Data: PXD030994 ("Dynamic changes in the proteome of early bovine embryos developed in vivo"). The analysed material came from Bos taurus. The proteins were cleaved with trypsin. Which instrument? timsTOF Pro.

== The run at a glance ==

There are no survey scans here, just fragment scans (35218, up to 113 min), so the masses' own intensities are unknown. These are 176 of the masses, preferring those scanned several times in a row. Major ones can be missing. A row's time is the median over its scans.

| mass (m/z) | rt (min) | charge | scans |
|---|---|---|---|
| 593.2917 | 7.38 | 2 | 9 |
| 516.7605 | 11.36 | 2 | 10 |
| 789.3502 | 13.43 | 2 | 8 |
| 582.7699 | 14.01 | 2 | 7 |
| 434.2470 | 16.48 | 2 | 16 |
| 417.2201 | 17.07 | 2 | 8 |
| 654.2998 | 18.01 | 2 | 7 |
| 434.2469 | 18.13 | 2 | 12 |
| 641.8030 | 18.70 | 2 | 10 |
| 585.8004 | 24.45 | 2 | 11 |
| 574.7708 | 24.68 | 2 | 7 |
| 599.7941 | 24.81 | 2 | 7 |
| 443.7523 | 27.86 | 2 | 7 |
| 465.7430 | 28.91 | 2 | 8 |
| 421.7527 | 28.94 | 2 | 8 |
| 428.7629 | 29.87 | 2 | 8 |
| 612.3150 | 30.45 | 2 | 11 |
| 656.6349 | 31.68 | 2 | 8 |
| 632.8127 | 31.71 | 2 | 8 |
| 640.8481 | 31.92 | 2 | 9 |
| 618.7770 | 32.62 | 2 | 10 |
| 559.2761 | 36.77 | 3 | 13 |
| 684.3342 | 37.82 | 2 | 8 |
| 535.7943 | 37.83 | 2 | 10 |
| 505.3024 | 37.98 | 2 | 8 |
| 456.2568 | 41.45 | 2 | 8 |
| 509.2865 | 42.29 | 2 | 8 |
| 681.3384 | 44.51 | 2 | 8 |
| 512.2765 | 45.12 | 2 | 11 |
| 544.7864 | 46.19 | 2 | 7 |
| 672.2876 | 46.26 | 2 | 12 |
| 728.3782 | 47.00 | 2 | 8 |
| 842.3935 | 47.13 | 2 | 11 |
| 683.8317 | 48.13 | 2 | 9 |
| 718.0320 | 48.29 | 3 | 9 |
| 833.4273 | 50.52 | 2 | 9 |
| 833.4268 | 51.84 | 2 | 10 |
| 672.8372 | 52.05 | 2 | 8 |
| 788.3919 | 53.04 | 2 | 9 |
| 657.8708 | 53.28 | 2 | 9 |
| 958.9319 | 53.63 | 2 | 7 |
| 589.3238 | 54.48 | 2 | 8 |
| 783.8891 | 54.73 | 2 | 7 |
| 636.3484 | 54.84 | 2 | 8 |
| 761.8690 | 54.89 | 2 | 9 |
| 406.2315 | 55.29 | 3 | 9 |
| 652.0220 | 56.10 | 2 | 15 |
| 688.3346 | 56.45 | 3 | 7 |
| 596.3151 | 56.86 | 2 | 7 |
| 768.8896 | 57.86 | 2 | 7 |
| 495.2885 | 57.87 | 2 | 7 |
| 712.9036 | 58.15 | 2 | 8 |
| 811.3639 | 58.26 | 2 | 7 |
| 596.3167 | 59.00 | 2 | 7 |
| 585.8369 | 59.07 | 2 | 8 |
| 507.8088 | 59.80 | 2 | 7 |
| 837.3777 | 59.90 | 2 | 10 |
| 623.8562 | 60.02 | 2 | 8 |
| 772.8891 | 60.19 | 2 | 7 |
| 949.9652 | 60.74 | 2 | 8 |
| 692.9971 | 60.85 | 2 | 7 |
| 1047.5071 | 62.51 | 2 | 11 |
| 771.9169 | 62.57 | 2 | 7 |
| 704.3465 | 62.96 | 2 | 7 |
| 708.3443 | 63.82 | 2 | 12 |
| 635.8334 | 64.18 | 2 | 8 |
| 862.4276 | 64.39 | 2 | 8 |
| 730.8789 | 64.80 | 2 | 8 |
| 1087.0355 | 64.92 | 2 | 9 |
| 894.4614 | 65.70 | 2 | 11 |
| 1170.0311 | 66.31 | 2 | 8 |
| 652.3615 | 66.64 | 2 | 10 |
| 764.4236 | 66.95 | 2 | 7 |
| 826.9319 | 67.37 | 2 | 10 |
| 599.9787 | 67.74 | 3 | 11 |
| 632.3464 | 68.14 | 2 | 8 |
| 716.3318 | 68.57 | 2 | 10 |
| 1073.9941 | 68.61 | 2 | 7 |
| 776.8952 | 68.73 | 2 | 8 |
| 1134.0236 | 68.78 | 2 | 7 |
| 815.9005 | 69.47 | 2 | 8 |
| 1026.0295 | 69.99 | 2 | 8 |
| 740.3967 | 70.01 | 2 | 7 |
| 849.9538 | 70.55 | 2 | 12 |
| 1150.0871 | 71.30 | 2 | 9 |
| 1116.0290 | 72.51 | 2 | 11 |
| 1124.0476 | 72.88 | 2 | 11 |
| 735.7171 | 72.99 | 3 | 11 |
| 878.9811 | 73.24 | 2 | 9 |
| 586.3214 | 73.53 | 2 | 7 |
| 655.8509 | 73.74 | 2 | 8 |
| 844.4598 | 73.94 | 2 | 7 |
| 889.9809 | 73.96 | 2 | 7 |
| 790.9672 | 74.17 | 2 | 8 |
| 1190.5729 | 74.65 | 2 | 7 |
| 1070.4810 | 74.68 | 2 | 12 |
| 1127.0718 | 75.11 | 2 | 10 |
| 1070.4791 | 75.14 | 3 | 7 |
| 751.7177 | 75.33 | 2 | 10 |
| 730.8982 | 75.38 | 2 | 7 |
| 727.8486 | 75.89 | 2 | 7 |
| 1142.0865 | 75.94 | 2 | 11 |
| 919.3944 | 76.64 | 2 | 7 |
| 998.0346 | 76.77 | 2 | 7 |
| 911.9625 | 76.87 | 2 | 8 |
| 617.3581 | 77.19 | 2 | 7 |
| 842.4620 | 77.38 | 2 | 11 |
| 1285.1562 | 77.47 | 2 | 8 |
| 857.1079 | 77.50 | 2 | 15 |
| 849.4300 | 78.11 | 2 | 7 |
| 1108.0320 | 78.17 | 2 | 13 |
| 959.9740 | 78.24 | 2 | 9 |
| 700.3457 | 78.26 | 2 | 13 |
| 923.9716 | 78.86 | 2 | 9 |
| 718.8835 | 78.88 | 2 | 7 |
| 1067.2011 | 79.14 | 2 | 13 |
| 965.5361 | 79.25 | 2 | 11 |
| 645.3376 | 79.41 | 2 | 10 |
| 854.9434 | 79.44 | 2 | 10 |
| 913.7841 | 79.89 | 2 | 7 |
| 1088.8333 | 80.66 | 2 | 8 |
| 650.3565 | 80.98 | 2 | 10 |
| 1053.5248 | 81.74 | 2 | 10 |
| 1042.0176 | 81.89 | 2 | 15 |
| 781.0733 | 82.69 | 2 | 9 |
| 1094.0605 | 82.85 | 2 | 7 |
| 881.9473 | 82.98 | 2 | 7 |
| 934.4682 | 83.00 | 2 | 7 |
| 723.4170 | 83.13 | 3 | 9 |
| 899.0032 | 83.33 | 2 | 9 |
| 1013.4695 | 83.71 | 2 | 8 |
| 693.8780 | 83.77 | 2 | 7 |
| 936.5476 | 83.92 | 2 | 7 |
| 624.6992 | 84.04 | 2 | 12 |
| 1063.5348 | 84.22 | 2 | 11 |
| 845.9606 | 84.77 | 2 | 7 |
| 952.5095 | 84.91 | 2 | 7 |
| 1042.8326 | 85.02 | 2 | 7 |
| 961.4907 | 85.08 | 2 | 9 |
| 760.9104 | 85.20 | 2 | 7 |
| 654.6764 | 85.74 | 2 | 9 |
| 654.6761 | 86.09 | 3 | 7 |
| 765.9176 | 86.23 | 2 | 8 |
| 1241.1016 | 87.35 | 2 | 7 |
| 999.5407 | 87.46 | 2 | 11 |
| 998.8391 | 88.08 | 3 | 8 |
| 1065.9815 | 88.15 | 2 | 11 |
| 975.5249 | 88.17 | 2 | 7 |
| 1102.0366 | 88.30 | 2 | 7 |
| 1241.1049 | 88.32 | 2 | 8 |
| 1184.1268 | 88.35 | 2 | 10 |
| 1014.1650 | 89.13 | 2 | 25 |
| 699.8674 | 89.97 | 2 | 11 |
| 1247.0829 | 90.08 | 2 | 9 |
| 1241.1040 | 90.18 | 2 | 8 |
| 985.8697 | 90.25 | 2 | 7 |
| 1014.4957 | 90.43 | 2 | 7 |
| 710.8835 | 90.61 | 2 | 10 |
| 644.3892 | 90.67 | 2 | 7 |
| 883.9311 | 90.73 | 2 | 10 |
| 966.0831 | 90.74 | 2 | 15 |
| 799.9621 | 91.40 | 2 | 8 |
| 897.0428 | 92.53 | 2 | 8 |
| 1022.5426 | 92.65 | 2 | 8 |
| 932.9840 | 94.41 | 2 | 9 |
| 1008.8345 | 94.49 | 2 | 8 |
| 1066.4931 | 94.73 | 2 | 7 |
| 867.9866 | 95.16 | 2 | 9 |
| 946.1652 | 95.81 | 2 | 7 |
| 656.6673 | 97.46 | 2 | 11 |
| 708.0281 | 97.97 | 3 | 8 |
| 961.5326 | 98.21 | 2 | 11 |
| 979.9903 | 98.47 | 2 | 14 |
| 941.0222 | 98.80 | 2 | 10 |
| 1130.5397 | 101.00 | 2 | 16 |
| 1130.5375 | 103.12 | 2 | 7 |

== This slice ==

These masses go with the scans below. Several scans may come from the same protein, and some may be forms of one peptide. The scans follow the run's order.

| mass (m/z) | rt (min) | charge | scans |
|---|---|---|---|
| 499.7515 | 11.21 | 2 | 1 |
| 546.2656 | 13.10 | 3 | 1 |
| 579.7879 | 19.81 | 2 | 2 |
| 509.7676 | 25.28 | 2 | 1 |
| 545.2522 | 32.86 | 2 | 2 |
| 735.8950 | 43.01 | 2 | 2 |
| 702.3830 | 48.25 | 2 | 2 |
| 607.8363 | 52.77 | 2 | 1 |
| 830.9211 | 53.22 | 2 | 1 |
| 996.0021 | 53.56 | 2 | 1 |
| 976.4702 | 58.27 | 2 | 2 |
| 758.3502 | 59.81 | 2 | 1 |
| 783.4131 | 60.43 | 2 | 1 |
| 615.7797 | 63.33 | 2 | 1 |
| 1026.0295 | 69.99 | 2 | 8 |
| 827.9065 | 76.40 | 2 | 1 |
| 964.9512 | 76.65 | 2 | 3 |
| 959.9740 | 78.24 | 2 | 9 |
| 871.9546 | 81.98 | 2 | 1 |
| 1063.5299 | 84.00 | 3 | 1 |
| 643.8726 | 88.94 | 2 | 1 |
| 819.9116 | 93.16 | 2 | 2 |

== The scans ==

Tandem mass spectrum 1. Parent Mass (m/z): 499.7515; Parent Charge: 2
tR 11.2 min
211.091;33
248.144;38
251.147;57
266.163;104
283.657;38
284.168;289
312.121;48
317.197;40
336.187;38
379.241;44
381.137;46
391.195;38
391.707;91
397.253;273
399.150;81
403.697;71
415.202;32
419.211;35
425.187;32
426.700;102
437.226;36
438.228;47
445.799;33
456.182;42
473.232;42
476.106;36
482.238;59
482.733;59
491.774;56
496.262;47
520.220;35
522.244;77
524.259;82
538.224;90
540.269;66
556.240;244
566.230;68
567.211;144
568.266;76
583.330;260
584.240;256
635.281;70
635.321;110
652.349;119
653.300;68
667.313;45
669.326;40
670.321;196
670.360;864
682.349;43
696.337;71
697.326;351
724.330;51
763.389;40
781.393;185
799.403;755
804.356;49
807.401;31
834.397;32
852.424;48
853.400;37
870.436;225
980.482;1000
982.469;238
Ions assigned: 284.168 (y2 +HK), 397.253 (y3 +L), 583.330 (y4 +W), 670.360 (y5 +S), 799.403 (y6 +E), 870.436 (y7 +A), 426.700 (b7 2+), 379.241 (y3-H2O), 283.657 (y4-NH3 2+), 652.349 (y5-H2O), 781.393 (y6-H2O), 852.424 (y7-H2O), 399.150 (b4-NH3), 584.240 (b5-H2O), 697.326 (b6-H2O), 251.147 (internal-LH), 437.226 (internal-WLH), 524.259 (internal-SWLH)
Peptide: QAESWLHK (prob. 0.99)
From: Elongation factor Ts, mitochondrial (TSFM, P43896)

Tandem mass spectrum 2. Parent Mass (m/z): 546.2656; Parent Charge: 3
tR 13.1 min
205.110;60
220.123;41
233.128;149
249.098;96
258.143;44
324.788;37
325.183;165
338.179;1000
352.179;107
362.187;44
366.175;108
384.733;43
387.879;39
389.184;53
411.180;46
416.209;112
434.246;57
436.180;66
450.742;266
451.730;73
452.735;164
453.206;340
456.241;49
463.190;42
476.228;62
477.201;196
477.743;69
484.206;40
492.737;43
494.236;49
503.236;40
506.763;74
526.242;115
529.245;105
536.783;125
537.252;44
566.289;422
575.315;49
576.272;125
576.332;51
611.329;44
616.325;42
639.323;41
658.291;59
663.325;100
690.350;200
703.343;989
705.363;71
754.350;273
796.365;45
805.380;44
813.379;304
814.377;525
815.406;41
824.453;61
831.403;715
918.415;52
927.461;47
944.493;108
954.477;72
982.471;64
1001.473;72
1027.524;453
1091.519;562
Ions assigned: none made
Peptide: no peptide assigned

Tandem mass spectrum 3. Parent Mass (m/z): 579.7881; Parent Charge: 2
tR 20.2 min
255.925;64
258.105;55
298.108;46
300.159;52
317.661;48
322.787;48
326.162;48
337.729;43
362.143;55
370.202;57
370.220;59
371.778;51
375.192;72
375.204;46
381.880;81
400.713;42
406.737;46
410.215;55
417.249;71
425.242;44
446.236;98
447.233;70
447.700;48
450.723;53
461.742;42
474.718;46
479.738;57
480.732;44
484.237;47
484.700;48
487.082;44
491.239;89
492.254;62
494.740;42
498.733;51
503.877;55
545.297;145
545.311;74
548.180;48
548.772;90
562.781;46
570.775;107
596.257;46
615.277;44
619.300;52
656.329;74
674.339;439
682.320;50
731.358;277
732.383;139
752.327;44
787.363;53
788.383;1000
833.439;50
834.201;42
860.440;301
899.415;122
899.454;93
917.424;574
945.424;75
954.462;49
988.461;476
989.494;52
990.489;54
Ions assigned: 375.204 (y3 +EAR), 446.236 (y4 +A), 545.311 (y5 +V), 674.339 (y6 +E), 731.358 (y7 +G), 788.383 (y8 +G), 917.424 (y9 +E), 988.461 (y10 +A), 494.740 (y10 2+), 656.329 (y6-H2O), 899.415 (y9-H2O), 596.257 (b7-H2O), 570.775 (p-H2O 2+), 258.105 (internal-AEG)
Peptide: GLAEGGEVAEAR (prob. 0.99)
From: Cingulin (CGN, F1MYN2)

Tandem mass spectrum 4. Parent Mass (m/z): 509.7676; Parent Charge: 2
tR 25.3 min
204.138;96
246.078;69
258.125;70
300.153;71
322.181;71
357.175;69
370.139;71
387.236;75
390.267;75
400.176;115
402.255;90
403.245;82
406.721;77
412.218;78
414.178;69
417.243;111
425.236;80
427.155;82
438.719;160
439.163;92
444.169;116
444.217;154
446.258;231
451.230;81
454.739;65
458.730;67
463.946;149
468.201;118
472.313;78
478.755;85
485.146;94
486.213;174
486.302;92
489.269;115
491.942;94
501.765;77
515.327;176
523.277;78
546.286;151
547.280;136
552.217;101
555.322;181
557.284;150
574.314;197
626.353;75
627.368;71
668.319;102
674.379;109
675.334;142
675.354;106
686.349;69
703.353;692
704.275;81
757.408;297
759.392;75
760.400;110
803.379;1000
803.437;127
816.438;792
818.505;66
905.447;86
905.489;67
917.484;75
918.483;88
Ions assigned: 446.258 (y4), 574.314 (y5 +Q), 703.353 (y6 +E), 816.438 (y7 +L), 917.484 (y8 +T), 557.284 (y5-NH3), 300.153 (internal-DLA), 357.175 (internal-QDL), 486.213 (internal-LEQD)
Peptide: TTLEQDLAK (prob. 0.99)
From: Early endosome antigen 1 (EEA1, A0AAA9T7M1)

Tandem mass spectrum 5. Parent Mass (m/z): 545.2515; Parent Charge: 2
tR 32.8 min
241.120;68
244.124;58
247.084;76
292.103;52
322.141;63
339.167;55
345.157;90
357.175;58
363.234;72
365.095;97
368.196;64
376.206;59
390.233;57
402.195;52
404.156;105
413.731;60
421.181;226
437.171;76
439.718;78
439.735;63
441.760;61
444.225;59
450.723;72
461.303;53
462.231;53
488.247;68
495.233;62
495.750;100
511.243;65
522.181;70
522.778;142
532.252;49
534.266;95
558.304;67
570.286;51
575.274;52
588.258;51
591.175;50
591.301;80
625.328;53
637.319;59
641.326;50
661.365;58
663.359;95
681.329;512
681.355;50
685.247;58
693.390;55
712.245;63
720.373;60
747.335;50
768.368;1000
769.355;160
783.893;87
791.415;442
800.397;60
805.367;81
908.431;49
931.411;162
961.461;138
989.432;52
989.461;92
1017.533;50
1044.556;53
Ions assigned: 421.181 (y3 +NC[Carbamidomethyl]K), 534.266 (y4 +I), 681.329 (y5 +F), 768.368 (y6 +S), 931.411 (y7 +Y), 322.141 (b3 +TGY), 404.156 (y3-NH3), 462.231 (internal-SFIN)
Peptide: TGYSFINC[Carbamidomethyl]K (prob. 0.98)
From: Elongation factor Ts, mitochondrial (TSFM, P43896)

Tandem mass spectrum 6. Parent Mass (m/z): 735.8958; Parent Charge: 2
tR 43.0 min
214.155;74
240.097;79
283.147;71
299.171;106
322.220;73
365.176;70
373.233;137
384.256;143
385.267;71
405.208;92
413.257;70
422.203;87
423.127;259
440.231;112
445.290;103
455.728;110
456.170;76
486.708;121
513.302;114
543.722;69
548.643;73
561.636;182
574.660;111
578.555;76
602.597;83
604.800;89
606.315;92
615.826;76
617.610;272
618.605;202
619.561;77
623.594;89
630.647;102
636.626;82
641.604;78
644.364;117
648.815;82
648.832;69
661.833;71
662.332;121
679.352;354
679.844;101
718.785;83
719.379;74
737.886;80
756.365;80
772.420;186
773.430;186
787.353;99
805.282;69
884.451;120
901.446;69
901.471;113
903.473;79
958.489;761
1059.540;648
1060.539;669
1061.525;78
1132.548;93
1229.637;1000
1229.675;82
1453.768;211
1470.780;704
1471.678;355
Ions assigned: 644.364 (y6), 772.420 (y7 +Q), 901.471 (y8 +E), 958.489 (y9 +G), 1059.540 (y10 +T), 1229.637 (y12 +GL), 679.352 (y13 2+ +Q), 299.171 (b3 +IQG), 513.302 (b5 +LT), 884.451 (y8-NH3), 606.315 (y12-H2O 2+), 214.155 (a2), 1470.780 (p), 773.430 (y7 iso1), 1060.539 (y10 iso1)
Peptide: IQGLTGEQAEAVVR (prob. 0.99)
From: Cytoplasmic dynein 1 heavy chain 1 (DYNC1H1, E1BDX8)

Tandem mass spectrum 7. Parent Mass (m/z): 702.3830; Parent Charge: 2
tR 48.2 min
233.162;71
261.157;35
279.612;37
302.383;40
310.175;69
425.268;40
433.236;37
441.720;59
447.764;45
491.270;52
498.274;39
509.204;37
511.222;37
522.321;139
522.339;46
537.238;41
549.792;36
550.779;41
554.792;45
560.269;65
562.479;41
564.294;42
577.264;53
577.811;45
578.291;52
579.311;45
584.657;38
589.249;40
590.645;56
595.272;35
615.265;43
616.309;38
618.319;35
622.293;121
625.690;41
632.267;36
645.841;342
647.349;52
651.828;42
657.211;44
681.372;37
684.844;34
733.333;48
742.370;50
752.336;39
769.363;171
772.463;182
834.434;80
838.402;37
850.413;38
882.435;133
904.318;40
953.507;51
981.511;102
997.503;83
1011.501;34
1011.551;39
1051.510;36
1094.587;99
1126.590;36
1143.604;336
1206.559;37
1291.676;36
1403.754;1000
Ions assigned: 310.175 (y2 +YK), 522.321 (y4 +VI), 772.463 (y6 +HL), 1143.604 (y9 +NQE), 645.841 (y10 2+ +F), 261.157 (b2 +LF), 769.363 (b6), 882.435 (b7 +L), 441.720 (b7 2+), 981.511 (b8 +V), 1094.587 (b9 +I), 1011.551 (y8-H2O), 1126.590 (y9-NH3), 615.265 (b5-NH3), 752.336 (b6-NH3), 233.162 (a2), 953.507 (a8), 1403.754 (p), 509.204 (internal-NQEH)
Peptide: LFNQEHLVIYK (prob. 0.99)
From: Nudix hydrolase 9 (NUDT9, F6RY34)

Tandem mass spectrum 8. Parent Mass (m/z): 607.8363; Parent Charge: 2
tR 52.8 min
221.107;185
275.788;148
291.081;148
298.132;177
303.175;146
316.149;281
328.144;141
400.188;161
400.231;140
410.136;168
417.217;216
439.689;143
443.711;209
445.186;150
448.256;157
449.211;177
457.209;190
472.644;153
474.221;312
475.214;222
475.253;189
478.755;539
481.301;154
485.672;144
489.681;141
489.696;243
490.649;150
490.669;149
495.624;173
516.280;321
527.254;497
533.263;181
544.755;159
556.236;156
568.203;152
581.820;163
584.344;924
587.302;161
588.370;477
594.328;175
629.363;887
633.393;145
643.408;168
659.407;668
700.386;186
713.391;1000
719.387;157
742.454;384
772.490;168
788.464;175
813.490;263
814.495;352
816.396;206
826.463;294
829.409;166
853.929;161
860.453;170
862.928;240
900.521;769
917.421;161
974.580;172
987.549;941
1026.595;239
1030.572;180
Ions assigned: 303.175 (y2 +QR), 400.231 (y3 +P), 584.344 (y5 +LA), 713.391 (y6 +E), 826.463 (y7 +L), 1026.595 (y9 +SL)
Peptide: STSLLELAPQR (prob. 0.99)
From: Cingulin (CGN, F1MYN2)
Likely co-fragmented peptide: DLSSALIVNQR (2+), giving 316.149 (b3), 417.217 (y3), 587.302 (b6), 700.386 (b7), 742.454 (y6), 813.490 (y7), 900.521 (y8), 987.549 (y9)

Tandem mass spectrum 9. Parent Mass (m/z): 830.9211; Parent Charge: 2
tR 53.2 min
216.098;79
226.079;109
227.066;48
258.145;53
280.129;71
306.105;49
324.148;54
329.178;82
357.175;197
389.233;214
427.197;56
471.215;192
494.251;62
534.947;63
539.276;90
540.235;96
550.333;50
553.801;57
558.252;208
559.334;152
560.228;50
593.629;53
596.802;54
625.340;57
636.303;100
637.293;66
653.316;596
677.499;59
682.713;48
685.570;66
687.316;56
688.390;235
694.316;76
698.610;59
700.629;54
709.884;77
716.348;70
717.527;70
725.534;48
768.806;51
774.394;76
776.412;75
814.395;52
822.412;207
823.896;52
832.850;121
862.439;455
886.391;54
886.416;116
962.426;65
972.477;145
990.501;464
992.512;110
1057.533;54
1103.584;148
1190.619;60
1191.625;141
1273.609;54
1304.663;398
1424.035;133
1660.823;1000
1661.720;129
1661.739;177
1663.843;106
Ions assigned: 389.233 (y3 +LEK), 559.334 (y5 +GL), 688.390 (y6 +E), 862.439 (y8 +SS), 990.501 (y9 +Q), 1103.584 (y10 +I), 1190.619 (y11 +S), 1304.663 (y12 +N), 357.175 (b3 +NEI), 471.215 (b4 +N), 558.252 (b5 +S), 886.416 (b8 +IQS), 258.145 (y2-H2O), 972.477 (y9-H2O), 226.079 (b2-H2O), 227.066 (b2-NH3), 540.235 (b5-H2O), 653.316 (b6-H2O), 216.098 (a2), 329.178 (a3), 822.412 (p-NH3 2+), 1660.823 (p)
Peptide: NEINSIQSSEGLLEK (prob. 0.99)
From: Mediator of RNA polymerase II transcription subunit 17 (MED17, Q5BIR6)

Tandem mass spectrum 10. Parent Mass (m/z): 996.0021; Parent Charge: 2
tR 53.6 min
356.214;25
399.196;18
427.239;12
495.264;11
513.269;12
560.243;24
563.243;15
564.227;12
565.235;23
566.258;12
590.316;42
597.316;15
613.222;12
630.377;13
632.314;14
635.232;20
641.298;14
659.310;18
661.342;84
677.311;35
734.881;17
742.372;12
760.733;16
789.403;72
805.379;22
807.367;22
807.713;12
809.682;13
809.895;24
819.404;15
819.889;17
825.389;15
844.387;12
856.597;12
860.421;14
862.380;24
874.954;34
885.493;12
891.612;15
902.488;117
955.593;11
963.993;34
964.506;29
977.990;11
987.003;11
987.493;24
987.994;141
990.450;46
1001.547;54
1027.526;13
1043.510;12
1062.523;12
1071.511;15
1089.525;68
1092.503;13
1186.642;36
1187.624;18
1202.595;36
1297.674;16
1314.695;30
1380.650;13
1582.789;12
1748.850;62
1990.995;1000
Ions assigned: 590.316 (y5), 661.342 (y6 +A), 789.403 (y7 +Q), 902.488 (y8 +I), 1001.547 (y9 +V), 1186.642 (y11 +GQ), 1314.695 (y12 +Q), 1748.850 (y16), 874.954 (y16 2+), 356.214 (b3 +LEL), 677.311 (b6 +SSM[Oxidation]), 805.379 (b7 +Q), 862.380 (b8 +G), 990.450 (b9 +Q), 1089.525 (b10 +V), 1202.595 (b11 +I), 1297.674 (y12-NH3), 809.895 (y15-NH3 2+), 659.310 (b6-H2O), 844.387 (b8-H2O), 1071.511 (b10-H2O), 987.003 (p-H2O 2+), 987.493 (p-NH3 2+), 1990.995 (p)
Peptide: LELSSM[Oxidation]QGQVIQAQDSLK (prob. 0.99)
From: Early endosome antigen 1 (EEA1, A0AAA9T7M1)

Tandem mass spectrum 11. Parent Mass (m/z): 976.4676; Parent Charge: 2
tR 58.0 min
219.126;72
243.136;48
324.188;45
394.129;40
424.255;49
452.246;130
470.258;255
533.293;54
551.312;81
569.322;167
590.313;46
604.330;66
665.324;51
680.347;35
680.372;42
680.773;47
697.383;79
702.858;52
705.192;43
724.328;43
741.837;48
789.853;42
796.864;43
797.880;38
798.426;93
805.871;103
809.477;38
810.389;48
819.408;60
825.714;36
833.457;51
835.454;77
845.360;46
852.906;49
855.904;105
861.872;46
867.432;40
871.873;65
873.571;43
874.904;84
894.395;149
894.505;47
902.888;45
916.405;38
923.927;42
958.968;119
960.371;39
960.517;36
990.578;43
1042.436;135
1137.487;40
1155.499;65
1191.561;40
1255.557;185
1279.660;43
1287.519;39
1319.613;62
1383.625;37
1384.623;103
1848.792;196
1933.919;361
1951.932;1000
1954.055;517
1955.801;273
Ions assigned: 665.324 (y5), 894.395 (y7 +DN), 1255.557 (y10 +TLM[Oxidation]), 1383.625 (y11 +Q), 741.837 (y12 2+ +V), 805.871 (y13 2+ +Q), 243.136 (b2 +EL), 470.258 (b4 +VQ), 569.322 (b5 +V), 697.383 (b6 +Q), 798.426 (b7 +T), 1137.487 (y9-NH3), 1191.561 (y10-CH4SO), 1319.613 (y11-CH4SO), 796.864 (y13-H2O 2+), 324.188 (b3-H2O), 452.246 (b4-H2O), 551.312 (b5-H2O), 680.372 (b6-NH3), 894.505 (b8-NH3), 1951.932 (p)
Peptide: ELVQVQTLM[Oxidation]DNM[Oxidation]TLER (prob. 0.99)
From: Early endosome antigen 1 (EEA1, A0AAA9T7M1)

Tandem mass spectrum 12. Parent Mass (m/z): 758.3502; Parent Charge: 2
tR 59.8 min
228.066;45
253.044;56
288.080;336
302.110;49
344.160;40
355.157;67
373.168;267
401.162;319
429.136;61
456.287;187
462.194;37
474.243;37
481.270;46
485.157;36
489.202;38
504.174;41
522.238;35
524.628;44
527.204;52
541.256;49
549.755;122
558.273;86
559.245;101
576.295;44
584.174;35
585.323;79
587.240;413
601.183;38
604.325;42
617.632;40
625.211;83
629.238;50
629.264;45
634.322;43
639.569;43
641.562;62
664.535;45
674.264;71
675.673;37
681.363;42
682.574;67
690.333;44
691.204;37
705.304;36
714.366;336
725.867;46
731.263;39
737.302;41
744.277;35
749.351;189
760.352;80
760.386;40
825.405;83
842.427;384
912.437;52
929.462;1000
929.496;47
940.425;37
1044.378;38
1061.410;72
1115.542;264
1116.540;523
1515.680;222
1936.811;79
Ions assigned: 456.287 (y4), 585.323 (y5 +E), 714.366 (y6 +E), 842.427 (y7 +Q), 929.462 (y8 +S), 1115.542 (y9 +W), 558.273 (y9 2+), 288.080 (b3 +DDG), 401.162 (b4 +L), 587.240 (b5 +W), 674.264 (b6 +S), 825.405 (y7-NH3), 912.437 (y8-NH3), 549.755 (y9-NH3 2+), 634.322 (y11-H2O 2+), 373.168 (a4), 559.245 (a5), 749.351 (p-H2O 2+)
Peptide: DDGLWSQEEPAIR (prob. 0.99)
From: Growth factor (CRIPTO, A0AAF6DLX5)

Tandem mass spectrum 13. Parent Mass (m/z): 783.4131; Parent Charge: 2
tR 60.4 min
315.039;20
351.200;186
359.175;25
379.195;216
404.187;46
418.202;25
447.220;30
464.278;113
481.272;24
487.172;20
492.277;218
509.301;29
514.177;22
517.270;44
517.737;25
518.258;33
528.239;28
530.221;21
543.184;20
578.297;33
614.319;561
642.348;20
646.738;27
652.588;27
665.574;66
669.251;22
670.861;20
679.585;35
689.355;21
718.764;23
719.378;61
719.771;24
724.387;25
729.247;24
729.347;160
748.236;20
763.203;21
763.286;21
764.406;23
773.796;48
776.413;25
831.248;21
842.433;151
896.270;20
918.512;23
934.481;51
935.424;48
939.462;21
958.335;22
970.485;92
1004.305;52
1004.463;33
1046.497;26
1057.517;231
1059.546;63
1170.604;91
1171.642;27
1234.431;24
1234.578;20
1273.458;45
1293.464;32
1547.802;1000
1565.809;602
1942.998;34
Ions assigned: 418.202 (y3 +NER), 517.270 (y4 +V), 614.319 (y5 +P), 729.347 (y6 +D), 842.433 (y7 +L), 970.485 (y8 +Q), 1057.517 (y9 +S), 1170.604 (y10 +I), 642.348 (y11 2+ +I), 670.861 (y12 2+ +G), 719.378 (y13 2+ +P), 509.301 (b5), 724.387 (b7 +SQ), 379.195 (b4-NH3), 492.277 (b5-NH3), 934.481 (b9-H2O), 1565.809 (p)
Peptide: QPGIISQLDPVNER (prob. 0.99)
From: ATP-dependent RNA helicase A (DHX9, Q28141)

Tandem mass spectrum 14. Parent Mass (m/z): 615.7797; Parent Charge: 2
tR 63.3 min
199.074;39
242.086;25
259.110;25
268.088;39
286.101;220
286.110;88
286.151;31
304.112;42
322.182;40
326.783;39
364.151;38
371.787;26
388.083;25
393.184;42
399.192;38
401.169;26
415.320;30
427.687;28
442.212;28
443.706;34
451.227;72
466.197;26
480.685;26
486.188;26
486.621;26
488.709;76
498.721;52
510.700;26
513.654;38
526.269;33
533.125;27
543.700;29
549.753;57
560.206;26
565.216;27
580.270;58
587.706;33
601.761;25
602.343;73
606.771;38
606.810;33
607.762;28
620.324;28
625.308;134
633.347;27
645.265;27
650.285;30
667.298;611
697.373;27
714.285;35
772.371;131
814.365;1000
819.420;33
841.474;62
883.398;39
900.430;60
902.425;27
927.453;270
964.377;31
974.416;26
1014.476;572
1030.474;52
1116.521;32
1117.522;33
Ions assigned: 322.182 (y2 +FR), 451.227 (y3 +E), 580.270 (y4 +E), 667.298 (y5 +S), 814.365 (y6 +F), 927.453 (y7 +L), 1014.476 (y8 +S), 304.112 (b3 +DTS), 549.753 (y9-NH3 2+), 286.101 (b3-H2O), 399.192 (b4-H2O), 606.771 (p-H2O 2+)
Peptide: DTSLFSEEFR (prob. 0.99)
From: Disintegrin and metalloproteinase domain-containing protein 10 (ADAM10, Q10741)

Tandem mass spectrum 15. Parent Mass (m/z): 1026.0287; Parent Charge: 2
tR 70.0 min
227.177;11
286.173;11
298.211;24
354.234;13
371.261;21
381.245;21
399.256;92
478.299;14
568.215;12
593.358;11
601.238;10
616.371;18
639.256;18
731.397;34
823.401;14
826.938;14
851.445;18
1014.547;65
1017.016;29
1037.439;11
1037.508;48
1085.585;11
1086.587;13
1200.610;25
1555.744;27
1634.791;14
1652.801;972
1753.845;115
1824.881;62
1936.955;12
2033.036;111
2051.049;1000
Ions assigned: 616.371 (y5), 731.397 (y6 +D), 1014.547 (y9 +PSV), 1085.585 (y10 +A), 1200.610 (y11 +D), 1555.744 (y14 +PEE), 1652.801 (y15 +P), 1753.845 (y16 +T), 1824.881 (y17 +A), 227.177 (b2 +IL), 298.211 (b3 +A), 399.256 (b4 +T), 593.358 (b6 +PP), 851.445 (b8 +EE), 1037.508 (b10 +DA), 1634.791 (y15-H2O), 381.245 (b4-H2O), 478.299 (b5-H2O), 371.261 (a4), 1017.016 (p-H2O 2+), 2051.049 (p), 286.173 (internal-LAT), 639.256 (internal-PPEEDA), 1086.587 (y10 iso1)
Peptide: ILATPPEEDAPSVDITNIR (prob. 0.99)
From: Transketolase (TKT, Q6B855)

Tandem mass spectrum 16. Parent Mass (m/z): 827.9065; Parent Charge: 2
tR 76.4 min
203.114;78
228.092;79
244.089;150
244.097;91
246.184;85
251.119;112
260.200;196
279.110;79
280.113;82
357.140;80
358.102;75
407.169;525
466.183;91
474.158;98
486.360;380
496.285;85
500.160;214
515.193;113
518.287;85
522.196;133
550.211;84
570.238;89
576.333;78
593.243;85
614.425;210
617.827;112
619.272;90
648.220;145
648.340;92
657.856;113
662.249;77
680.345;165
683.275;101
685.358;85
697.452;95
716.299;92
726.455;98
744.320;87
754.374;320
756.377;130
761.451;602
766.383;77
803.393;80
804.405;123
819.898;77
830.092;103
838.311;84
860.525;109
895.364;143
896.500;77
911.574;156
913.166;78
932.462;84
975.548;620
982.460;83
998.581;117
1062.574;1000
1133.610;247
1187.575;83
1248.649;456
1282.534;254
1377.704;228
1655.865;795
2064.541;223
Ions assigned: 260.200 (y2 +LK), 486.360 (y4 +LL), 614.425 (y5 +Q), 761.451 (y6 +M[Oxidation]), 860.525 (y7 +V), 975.548 (y8 +D), 1062.574 (y9 +S), 1133.610 (y10 +A), 1248.649 (y11 +D), 754.374 (y13 2+ +MQ), 279.110 (b2 +FM), 407.169 (b3 +Q), 522.196 (b4 +D), 593.243 (b5 +A), 1282.534 (b11), 697.452 (y6-CH4SO), 998.581 (y9-CH4SO), 680.345 (y12-NH3 2+), 662.249 (b6-H2O), 251.119 (a2), 244.089 (internal-QD)
Peptide: FMQDASDVM[Oxidation]QLLLK (prob. 0.99)
From: Importin 5 (IPO5, A0ABI0P597)

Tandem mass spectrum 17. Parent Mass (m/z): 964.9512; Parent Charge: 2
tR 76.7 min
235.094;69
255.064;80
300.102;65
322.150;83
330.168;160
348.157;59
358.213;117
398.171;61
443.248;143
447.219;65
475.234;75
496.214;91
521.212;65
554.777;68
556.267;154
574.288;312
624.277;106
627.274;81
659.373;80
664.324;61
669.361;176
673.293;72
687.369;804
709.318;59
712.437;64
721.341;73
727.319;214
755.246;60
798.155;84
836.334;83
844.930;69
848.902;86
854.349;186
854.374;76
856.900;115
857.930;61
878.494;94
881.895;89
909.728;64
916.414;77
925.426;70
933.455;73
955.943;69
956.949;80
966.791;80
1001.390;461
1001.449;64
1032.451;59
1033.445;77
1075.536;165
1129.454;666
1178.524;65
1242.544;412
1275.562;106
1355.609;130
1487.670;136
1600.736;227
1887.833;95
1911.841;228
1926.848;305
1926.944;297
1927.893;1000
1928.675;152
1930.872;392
Ions assigned: 322.150 (y2 +M[Oxidation]R), 496.214 (y4 +SS), 624.277 (y5 +Q), 854.374 (y7 +ET), 1001.390 (y8 +M[Oxidation]), 1129.454 (y9 +Q), 1242.544 (y10 +I), 1355.609 (y11 +I), 856.900 (y14 2+ +LLM), 330.168 (b3 +SEL), 443.248 (b4 +L), 574.288 (b5 +M), 687.369 (b6 +I), 1075.536 (b9 +IQM[Oxidation]), 556.267 (b5-H2O), 669.361 (b6-H2O), 659.373 (a6), 955.943 (p-H2O 2+), 358.213 (internal-LLM)
Peptide: SELLMIIQM[Oxidation]ETQSSM[Oxidation]R (prob. 0.99)
From: Importin 5 (IPO5, A0ABI0P597)

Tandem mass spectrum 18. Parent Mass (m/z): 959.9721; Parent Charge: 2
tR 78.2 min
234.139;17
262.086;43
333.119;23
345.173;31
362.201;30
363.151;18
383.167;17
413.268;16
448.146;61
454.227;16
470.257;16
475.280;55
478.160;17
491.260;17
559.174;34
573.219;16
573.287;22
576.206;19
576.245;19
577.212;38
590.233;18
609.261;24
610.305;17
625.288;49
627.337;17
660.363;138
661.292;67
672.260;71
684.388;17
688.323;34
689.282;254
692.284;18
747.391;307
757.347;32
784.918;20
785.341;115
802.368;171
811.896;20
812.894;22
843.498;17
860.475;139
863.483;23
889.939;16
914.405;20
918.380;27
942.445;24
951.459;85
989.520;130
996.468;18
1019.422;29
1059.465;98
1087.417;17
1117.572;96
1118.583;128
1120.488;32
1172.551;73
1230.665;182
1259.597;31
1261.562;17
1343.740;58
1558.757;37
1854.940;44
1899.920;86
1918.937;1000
Ions assigned: 234.139 (y2 +SK), 362.201 (y3 +Q), 475.280 (y4 +I), 660.363 (y6 +GQ), 747.391 (y7 +S), 860.475 (y8 +I), 989.520 (y9 +E), 1117.572 (y10 +Q), 1230.665 (y11 +I), 1343.740 (y12 +I), 262.086 (b2 +NM[Oxidation]), 333.119 (b3 +A), 448.146 (b4 +D), 576.206 (b5 +Q), 689.282 (b6 +I), 802.368 (b7 +I), 1059.465 (b9 +QE), 1172.551 (b10 +I), 1259.597 (b11 +S), 345.173 (y3-NH3), 784.918 (y14-H2O 2+), 559.174 (b5-NH3), 625.288 (b6-CH4SO), 672.260 (b6-NH3), 785.341 (b7-NH3), 661.292 (a6), 951.459 (p-NH3 2+), 1918.937 (p), 470.257 (internal-DQII), 1118.583 (y10 iso1)
Peptide: NM[Oxidation]ADQIIQEISGQIQSK (prob. 0.99)
From: Transketolase (TKT, Q6B855)

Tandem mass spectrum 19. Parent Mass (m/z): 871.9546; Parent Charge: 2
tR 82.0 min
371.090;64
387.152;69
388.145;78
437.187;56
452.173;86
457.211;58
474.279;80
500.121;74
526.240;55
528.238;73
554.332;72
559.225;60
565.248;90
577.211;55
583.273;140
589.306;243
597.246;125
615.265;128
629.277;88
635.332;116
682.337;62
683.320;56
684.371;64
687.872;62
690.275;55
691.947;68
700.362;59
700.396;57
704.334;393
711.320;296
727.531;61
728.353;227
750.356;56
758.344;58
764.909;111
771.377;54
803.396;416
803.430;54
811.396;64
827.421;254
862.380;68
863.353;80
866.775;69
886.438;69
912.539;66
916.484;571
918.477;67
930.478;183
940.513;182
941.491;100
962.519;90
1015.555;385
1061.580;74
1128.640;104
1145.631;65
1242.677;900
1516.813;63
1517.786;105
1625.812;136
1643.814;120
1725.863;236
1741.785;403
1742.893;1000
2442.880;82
Ions assigned: 474.279 (y3 +WIR), 589.306 (y4 +D), 704.334 (y5 +D), 803.396 (y6 +V), 916.484 (y7 +L), 1015.555 (y8 +V), 1128.640 (y9 +L), 1643.814 (y14), 615.265 (b6), 728.353 (b7 +L), 827.421 (b8 +V), 940.513 (b9 +L), 1625.812 (y14-H2O), 711.320 (b7-NH3), 700.362 (a7), 1742.893 (p), 388.145 (internal-QSDG)
Peptide: VQSDGQLVLVDDWIR (prob. 0.99)
From: ATP-dependent RNA helicase A (DHX9, Q28141)

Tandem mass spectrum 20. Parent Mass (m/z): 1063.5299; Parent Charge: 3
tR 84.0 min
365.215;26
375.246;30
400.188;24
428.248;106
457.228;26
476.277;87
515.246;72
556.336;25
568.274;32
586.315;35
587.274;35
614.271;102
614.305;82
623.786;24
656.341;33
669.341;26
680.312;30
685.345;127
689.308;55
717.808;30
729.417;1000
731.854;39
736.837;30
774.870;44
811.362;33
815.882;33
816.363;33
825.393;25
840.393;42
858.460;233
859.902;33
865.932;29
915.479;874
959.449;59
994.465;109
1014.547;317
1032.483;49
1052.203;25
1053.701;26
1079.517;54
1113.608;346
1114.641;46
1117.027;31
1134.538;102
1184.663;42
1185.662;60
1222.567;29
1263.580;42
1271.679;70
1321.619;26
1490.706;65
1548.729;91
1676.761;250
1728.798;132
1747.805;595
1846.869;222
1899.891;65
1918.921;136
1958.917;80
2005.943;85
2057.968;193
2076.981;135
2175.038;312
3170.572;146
Ions assigned: 476.277 (y4), 729.417 (y7 +PGV), 365.215 (y7 2+), 858.460 (y8 +E), 915.479 (y9 +G), 1014.547 (y10 +V), 1113.608 (y11 +V), 1184.663 (y12 +A), 1271.679 (y13 +S), 556.336 (b5), 1134.538 (b9), 1263.580 (b10 +E), 689.308 (b12 2+ +GG), 1490.706 (b13 +I), 1676.761 (b15 +GE), 1747.805 (b16 +A), 1846.869 (b17 +V), 959.449 (b18 2+ +A), 2175.038 (b21 +SAV), 680.312 (b12-H2O 2+), 736.837 (b13-H2O 2+), 1899.891 (b18-H2O), 2057.968 (b20-H2O), 1185.662 (y12 iso1)
Peptide: ILTVEDHYYEGGIGEAVASAVVGEPGVTVTR (prob. 0.99)
From: Transketolase (TKT, Q6B855)

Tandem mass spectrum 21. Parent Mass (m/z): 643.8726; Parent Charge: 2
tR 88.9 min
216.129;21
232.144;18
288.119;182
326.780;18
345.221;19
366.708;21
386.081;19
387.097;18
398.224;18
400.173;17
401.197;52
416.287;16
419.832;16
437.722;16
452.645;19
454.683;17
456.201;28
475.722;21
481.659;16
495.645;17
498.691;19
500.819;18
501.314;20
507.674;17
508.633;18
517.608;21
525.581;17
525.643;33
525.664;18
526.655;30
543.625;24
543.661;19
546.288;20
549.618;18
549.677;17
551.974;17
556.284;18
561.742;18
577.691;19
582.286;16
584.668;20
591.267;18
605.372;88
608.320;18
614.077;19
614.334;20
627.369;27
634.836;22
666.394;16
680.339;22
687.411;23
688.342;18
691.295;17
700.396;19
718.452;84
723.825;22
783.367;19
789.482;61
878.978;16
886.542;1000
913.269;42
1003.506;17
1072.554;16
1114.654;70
Ions assigned: 232.144 (y2 +GR), 345.221 (y3 +L), 605.372 (y5 +FL), 718.452 (y6 +L), 789.482 (y7 +A), 886.542 (y8 +P), 1114.654 (y10 +DI), 288.119 (b3 +TAD), 401.197 (b4 +I)
Peptide: TADIPALFLLGR (prob. 0.99)
From: Protease-associated domain-containing protein 1 (PRADC1, A0AAA9TV69)

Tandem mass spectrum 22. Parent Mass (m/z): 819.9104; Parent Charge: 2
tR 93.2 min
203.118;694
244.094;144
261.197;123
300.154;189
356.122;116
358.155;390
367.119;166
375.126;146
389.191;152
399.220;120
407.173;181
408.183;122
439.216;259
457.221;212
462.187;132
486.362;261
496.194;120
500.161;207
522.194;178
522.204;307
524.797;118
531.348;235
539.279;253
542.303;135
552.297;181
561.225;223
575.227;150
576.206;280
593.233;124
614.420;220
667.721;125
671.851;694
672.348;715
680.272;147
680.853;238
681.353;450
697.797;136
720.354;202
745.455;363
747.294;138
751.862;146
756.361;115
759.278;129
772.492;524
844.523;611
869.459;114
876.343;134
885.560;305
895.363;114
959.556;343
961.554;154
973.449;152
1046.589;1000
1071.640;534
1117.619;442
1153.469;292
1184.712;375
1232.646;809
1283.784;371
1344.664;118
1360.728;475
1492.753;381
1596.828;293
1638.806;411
Relative to scan 16, the neutral mass is about 15.99 Da lighter. Shared peaks include that scan's b3, b4, b5, y4 and y5. Shifted by that mass: scan 16's y6 to 745.455, y7 to 844.523, y8 to 959.556, y9 to 1046.589, y10 to 1117.619.
Ions assigned: 486.362 (y4), 614.420 (y5 +Q), 745.455 (y6 +M), 844.523 (y7 +V), 959.556 (y8 +D), 1046.589 (y9 +S), 1117.619 (y10 +A), 1232.646 (y11 +D), 1360.728 (y12 +Q), 680.853 (y12 2+), 407.173 (b3 +FMQ), 522.204 (b4 +D), 593.233 (b5 +A), 680.272 (b6 +S), 1153.469 (b10), 671.851 (y12-H2O 2+), 672.348 (y12-NH3 2+), 575.227 (b5-H2O), 576.206 (b5-NH3), 876.343 (b8-H2O), 1638.806 (p)
Peptide: FMQDASDVMQLLLK (prob. 0.99)
From: Importin 5 (IPO5, A0ABI0P597)

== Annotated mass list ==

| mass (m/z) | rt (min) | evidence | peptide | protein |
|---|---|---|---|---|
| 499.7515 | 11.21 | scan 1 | QAESWLHK | TSFM |
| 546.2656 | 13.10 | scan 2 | not assigned | - |
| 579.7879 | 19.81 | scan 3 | GLAEGGEVAEAR | CGN |
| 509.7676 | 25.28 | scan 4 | TTLEQDLAK | EEA1 |
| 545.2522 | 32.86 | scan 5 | TGYSFINC[Carbamidomethyl]K | TSFM |
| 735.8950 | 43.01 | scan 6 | IQGLTGEQAEAVVR | DYNC1H1 |
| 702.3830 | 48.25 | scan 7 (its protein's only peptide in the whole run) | LFNQEHLVIYK | NUDT9 (rests on one peptide) |
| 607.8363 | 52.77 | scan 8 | STSLLELAPQR | CGN |
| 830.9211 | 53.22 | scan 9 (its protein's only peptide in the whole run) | NEINSIQSSEGLLEK | MED17 (rests on one peptide) |
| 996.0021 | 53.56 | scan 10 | LELSSM[Oxidation]QGQVIQAQDSLK | EEA1 |
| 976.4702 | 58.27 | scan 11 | ELVQVQTLM[Oxidation]DNM[Oxidation]TLER | EEA1 |
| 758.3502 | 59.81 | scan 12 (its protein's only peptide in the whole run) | DDGLWSQEEPAIR | CRIPTO (rests on one peptide) |
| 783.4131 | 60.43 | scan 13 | QPGIISQLDPVNER | DHX9 |
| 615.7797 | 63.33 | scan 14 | DTSLFSEEFR | ADAM10 |
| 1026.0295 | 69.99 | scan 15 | ILATPPEEDAPSVDITNIR | TKT |
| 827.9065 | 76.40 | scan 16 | FMQDASDVM[Oxidation]QLLLK | IPO5 |
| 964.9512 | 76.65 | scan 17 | SELLMIIQM[Oxidation]ETQSSM[Oxidation]R | IPO5 |
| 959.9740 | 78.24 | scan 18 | NM[Oxidation]ADQIIQEISGQIQSK | TKT |
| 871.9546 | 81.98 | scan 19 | VQSDGQLVLVDDWIR | DHX9 |
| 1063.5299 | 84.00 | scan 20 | ILTVEDHYYEGGIGEAVASAVVGEPGVTVTR | TKT |
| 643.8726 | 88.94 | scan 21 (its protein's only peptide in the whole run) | TADIPALFLLGR | PRADC1 (rests on one peptide) |
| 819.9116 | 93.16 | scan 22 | FMQDASDVMQLLLK | IPO5 |

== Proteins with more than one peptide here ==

- Scans 1 and 5: 2 peptides of Elongation factor Ts, mitochondrial (TSFM, P43896). These scans cover residues 70-78 and 90-97 of its 338 residues.
- Scans 3 and 8: 2 peptides of Cingulin (CGN, F1MYN2). These scans cover residues 168-178 and 757-768 of its 1209 residues.
- Scans 4, 10 and 11: 3 peptides of Early endosome antigen 1 (EEA1, A0AAA9T7M1). These scans cover residues 284-299, 986-1003 and 1140-1148 of its 1466 residues.
- Scans 13 and 19: 2 peptides of ATP-dependent RNA helicase A (DHX9, Q28141). These scans cover residues 1072-1086 and 1114-1127 of its 1287 residues.
- Scans 15, 18 and 20: 3 peptides of Transketolase (TKT, Q6B855). These scans cover residues 265-281, 284-302 and 556-586 of its 623 residues.
- Scans 16, 17 and 22: 2 peptides of Importin 5 (IPO5, A0ABI0P597). These scans cover residues 91-106 and 573-586 of its 1097 residues.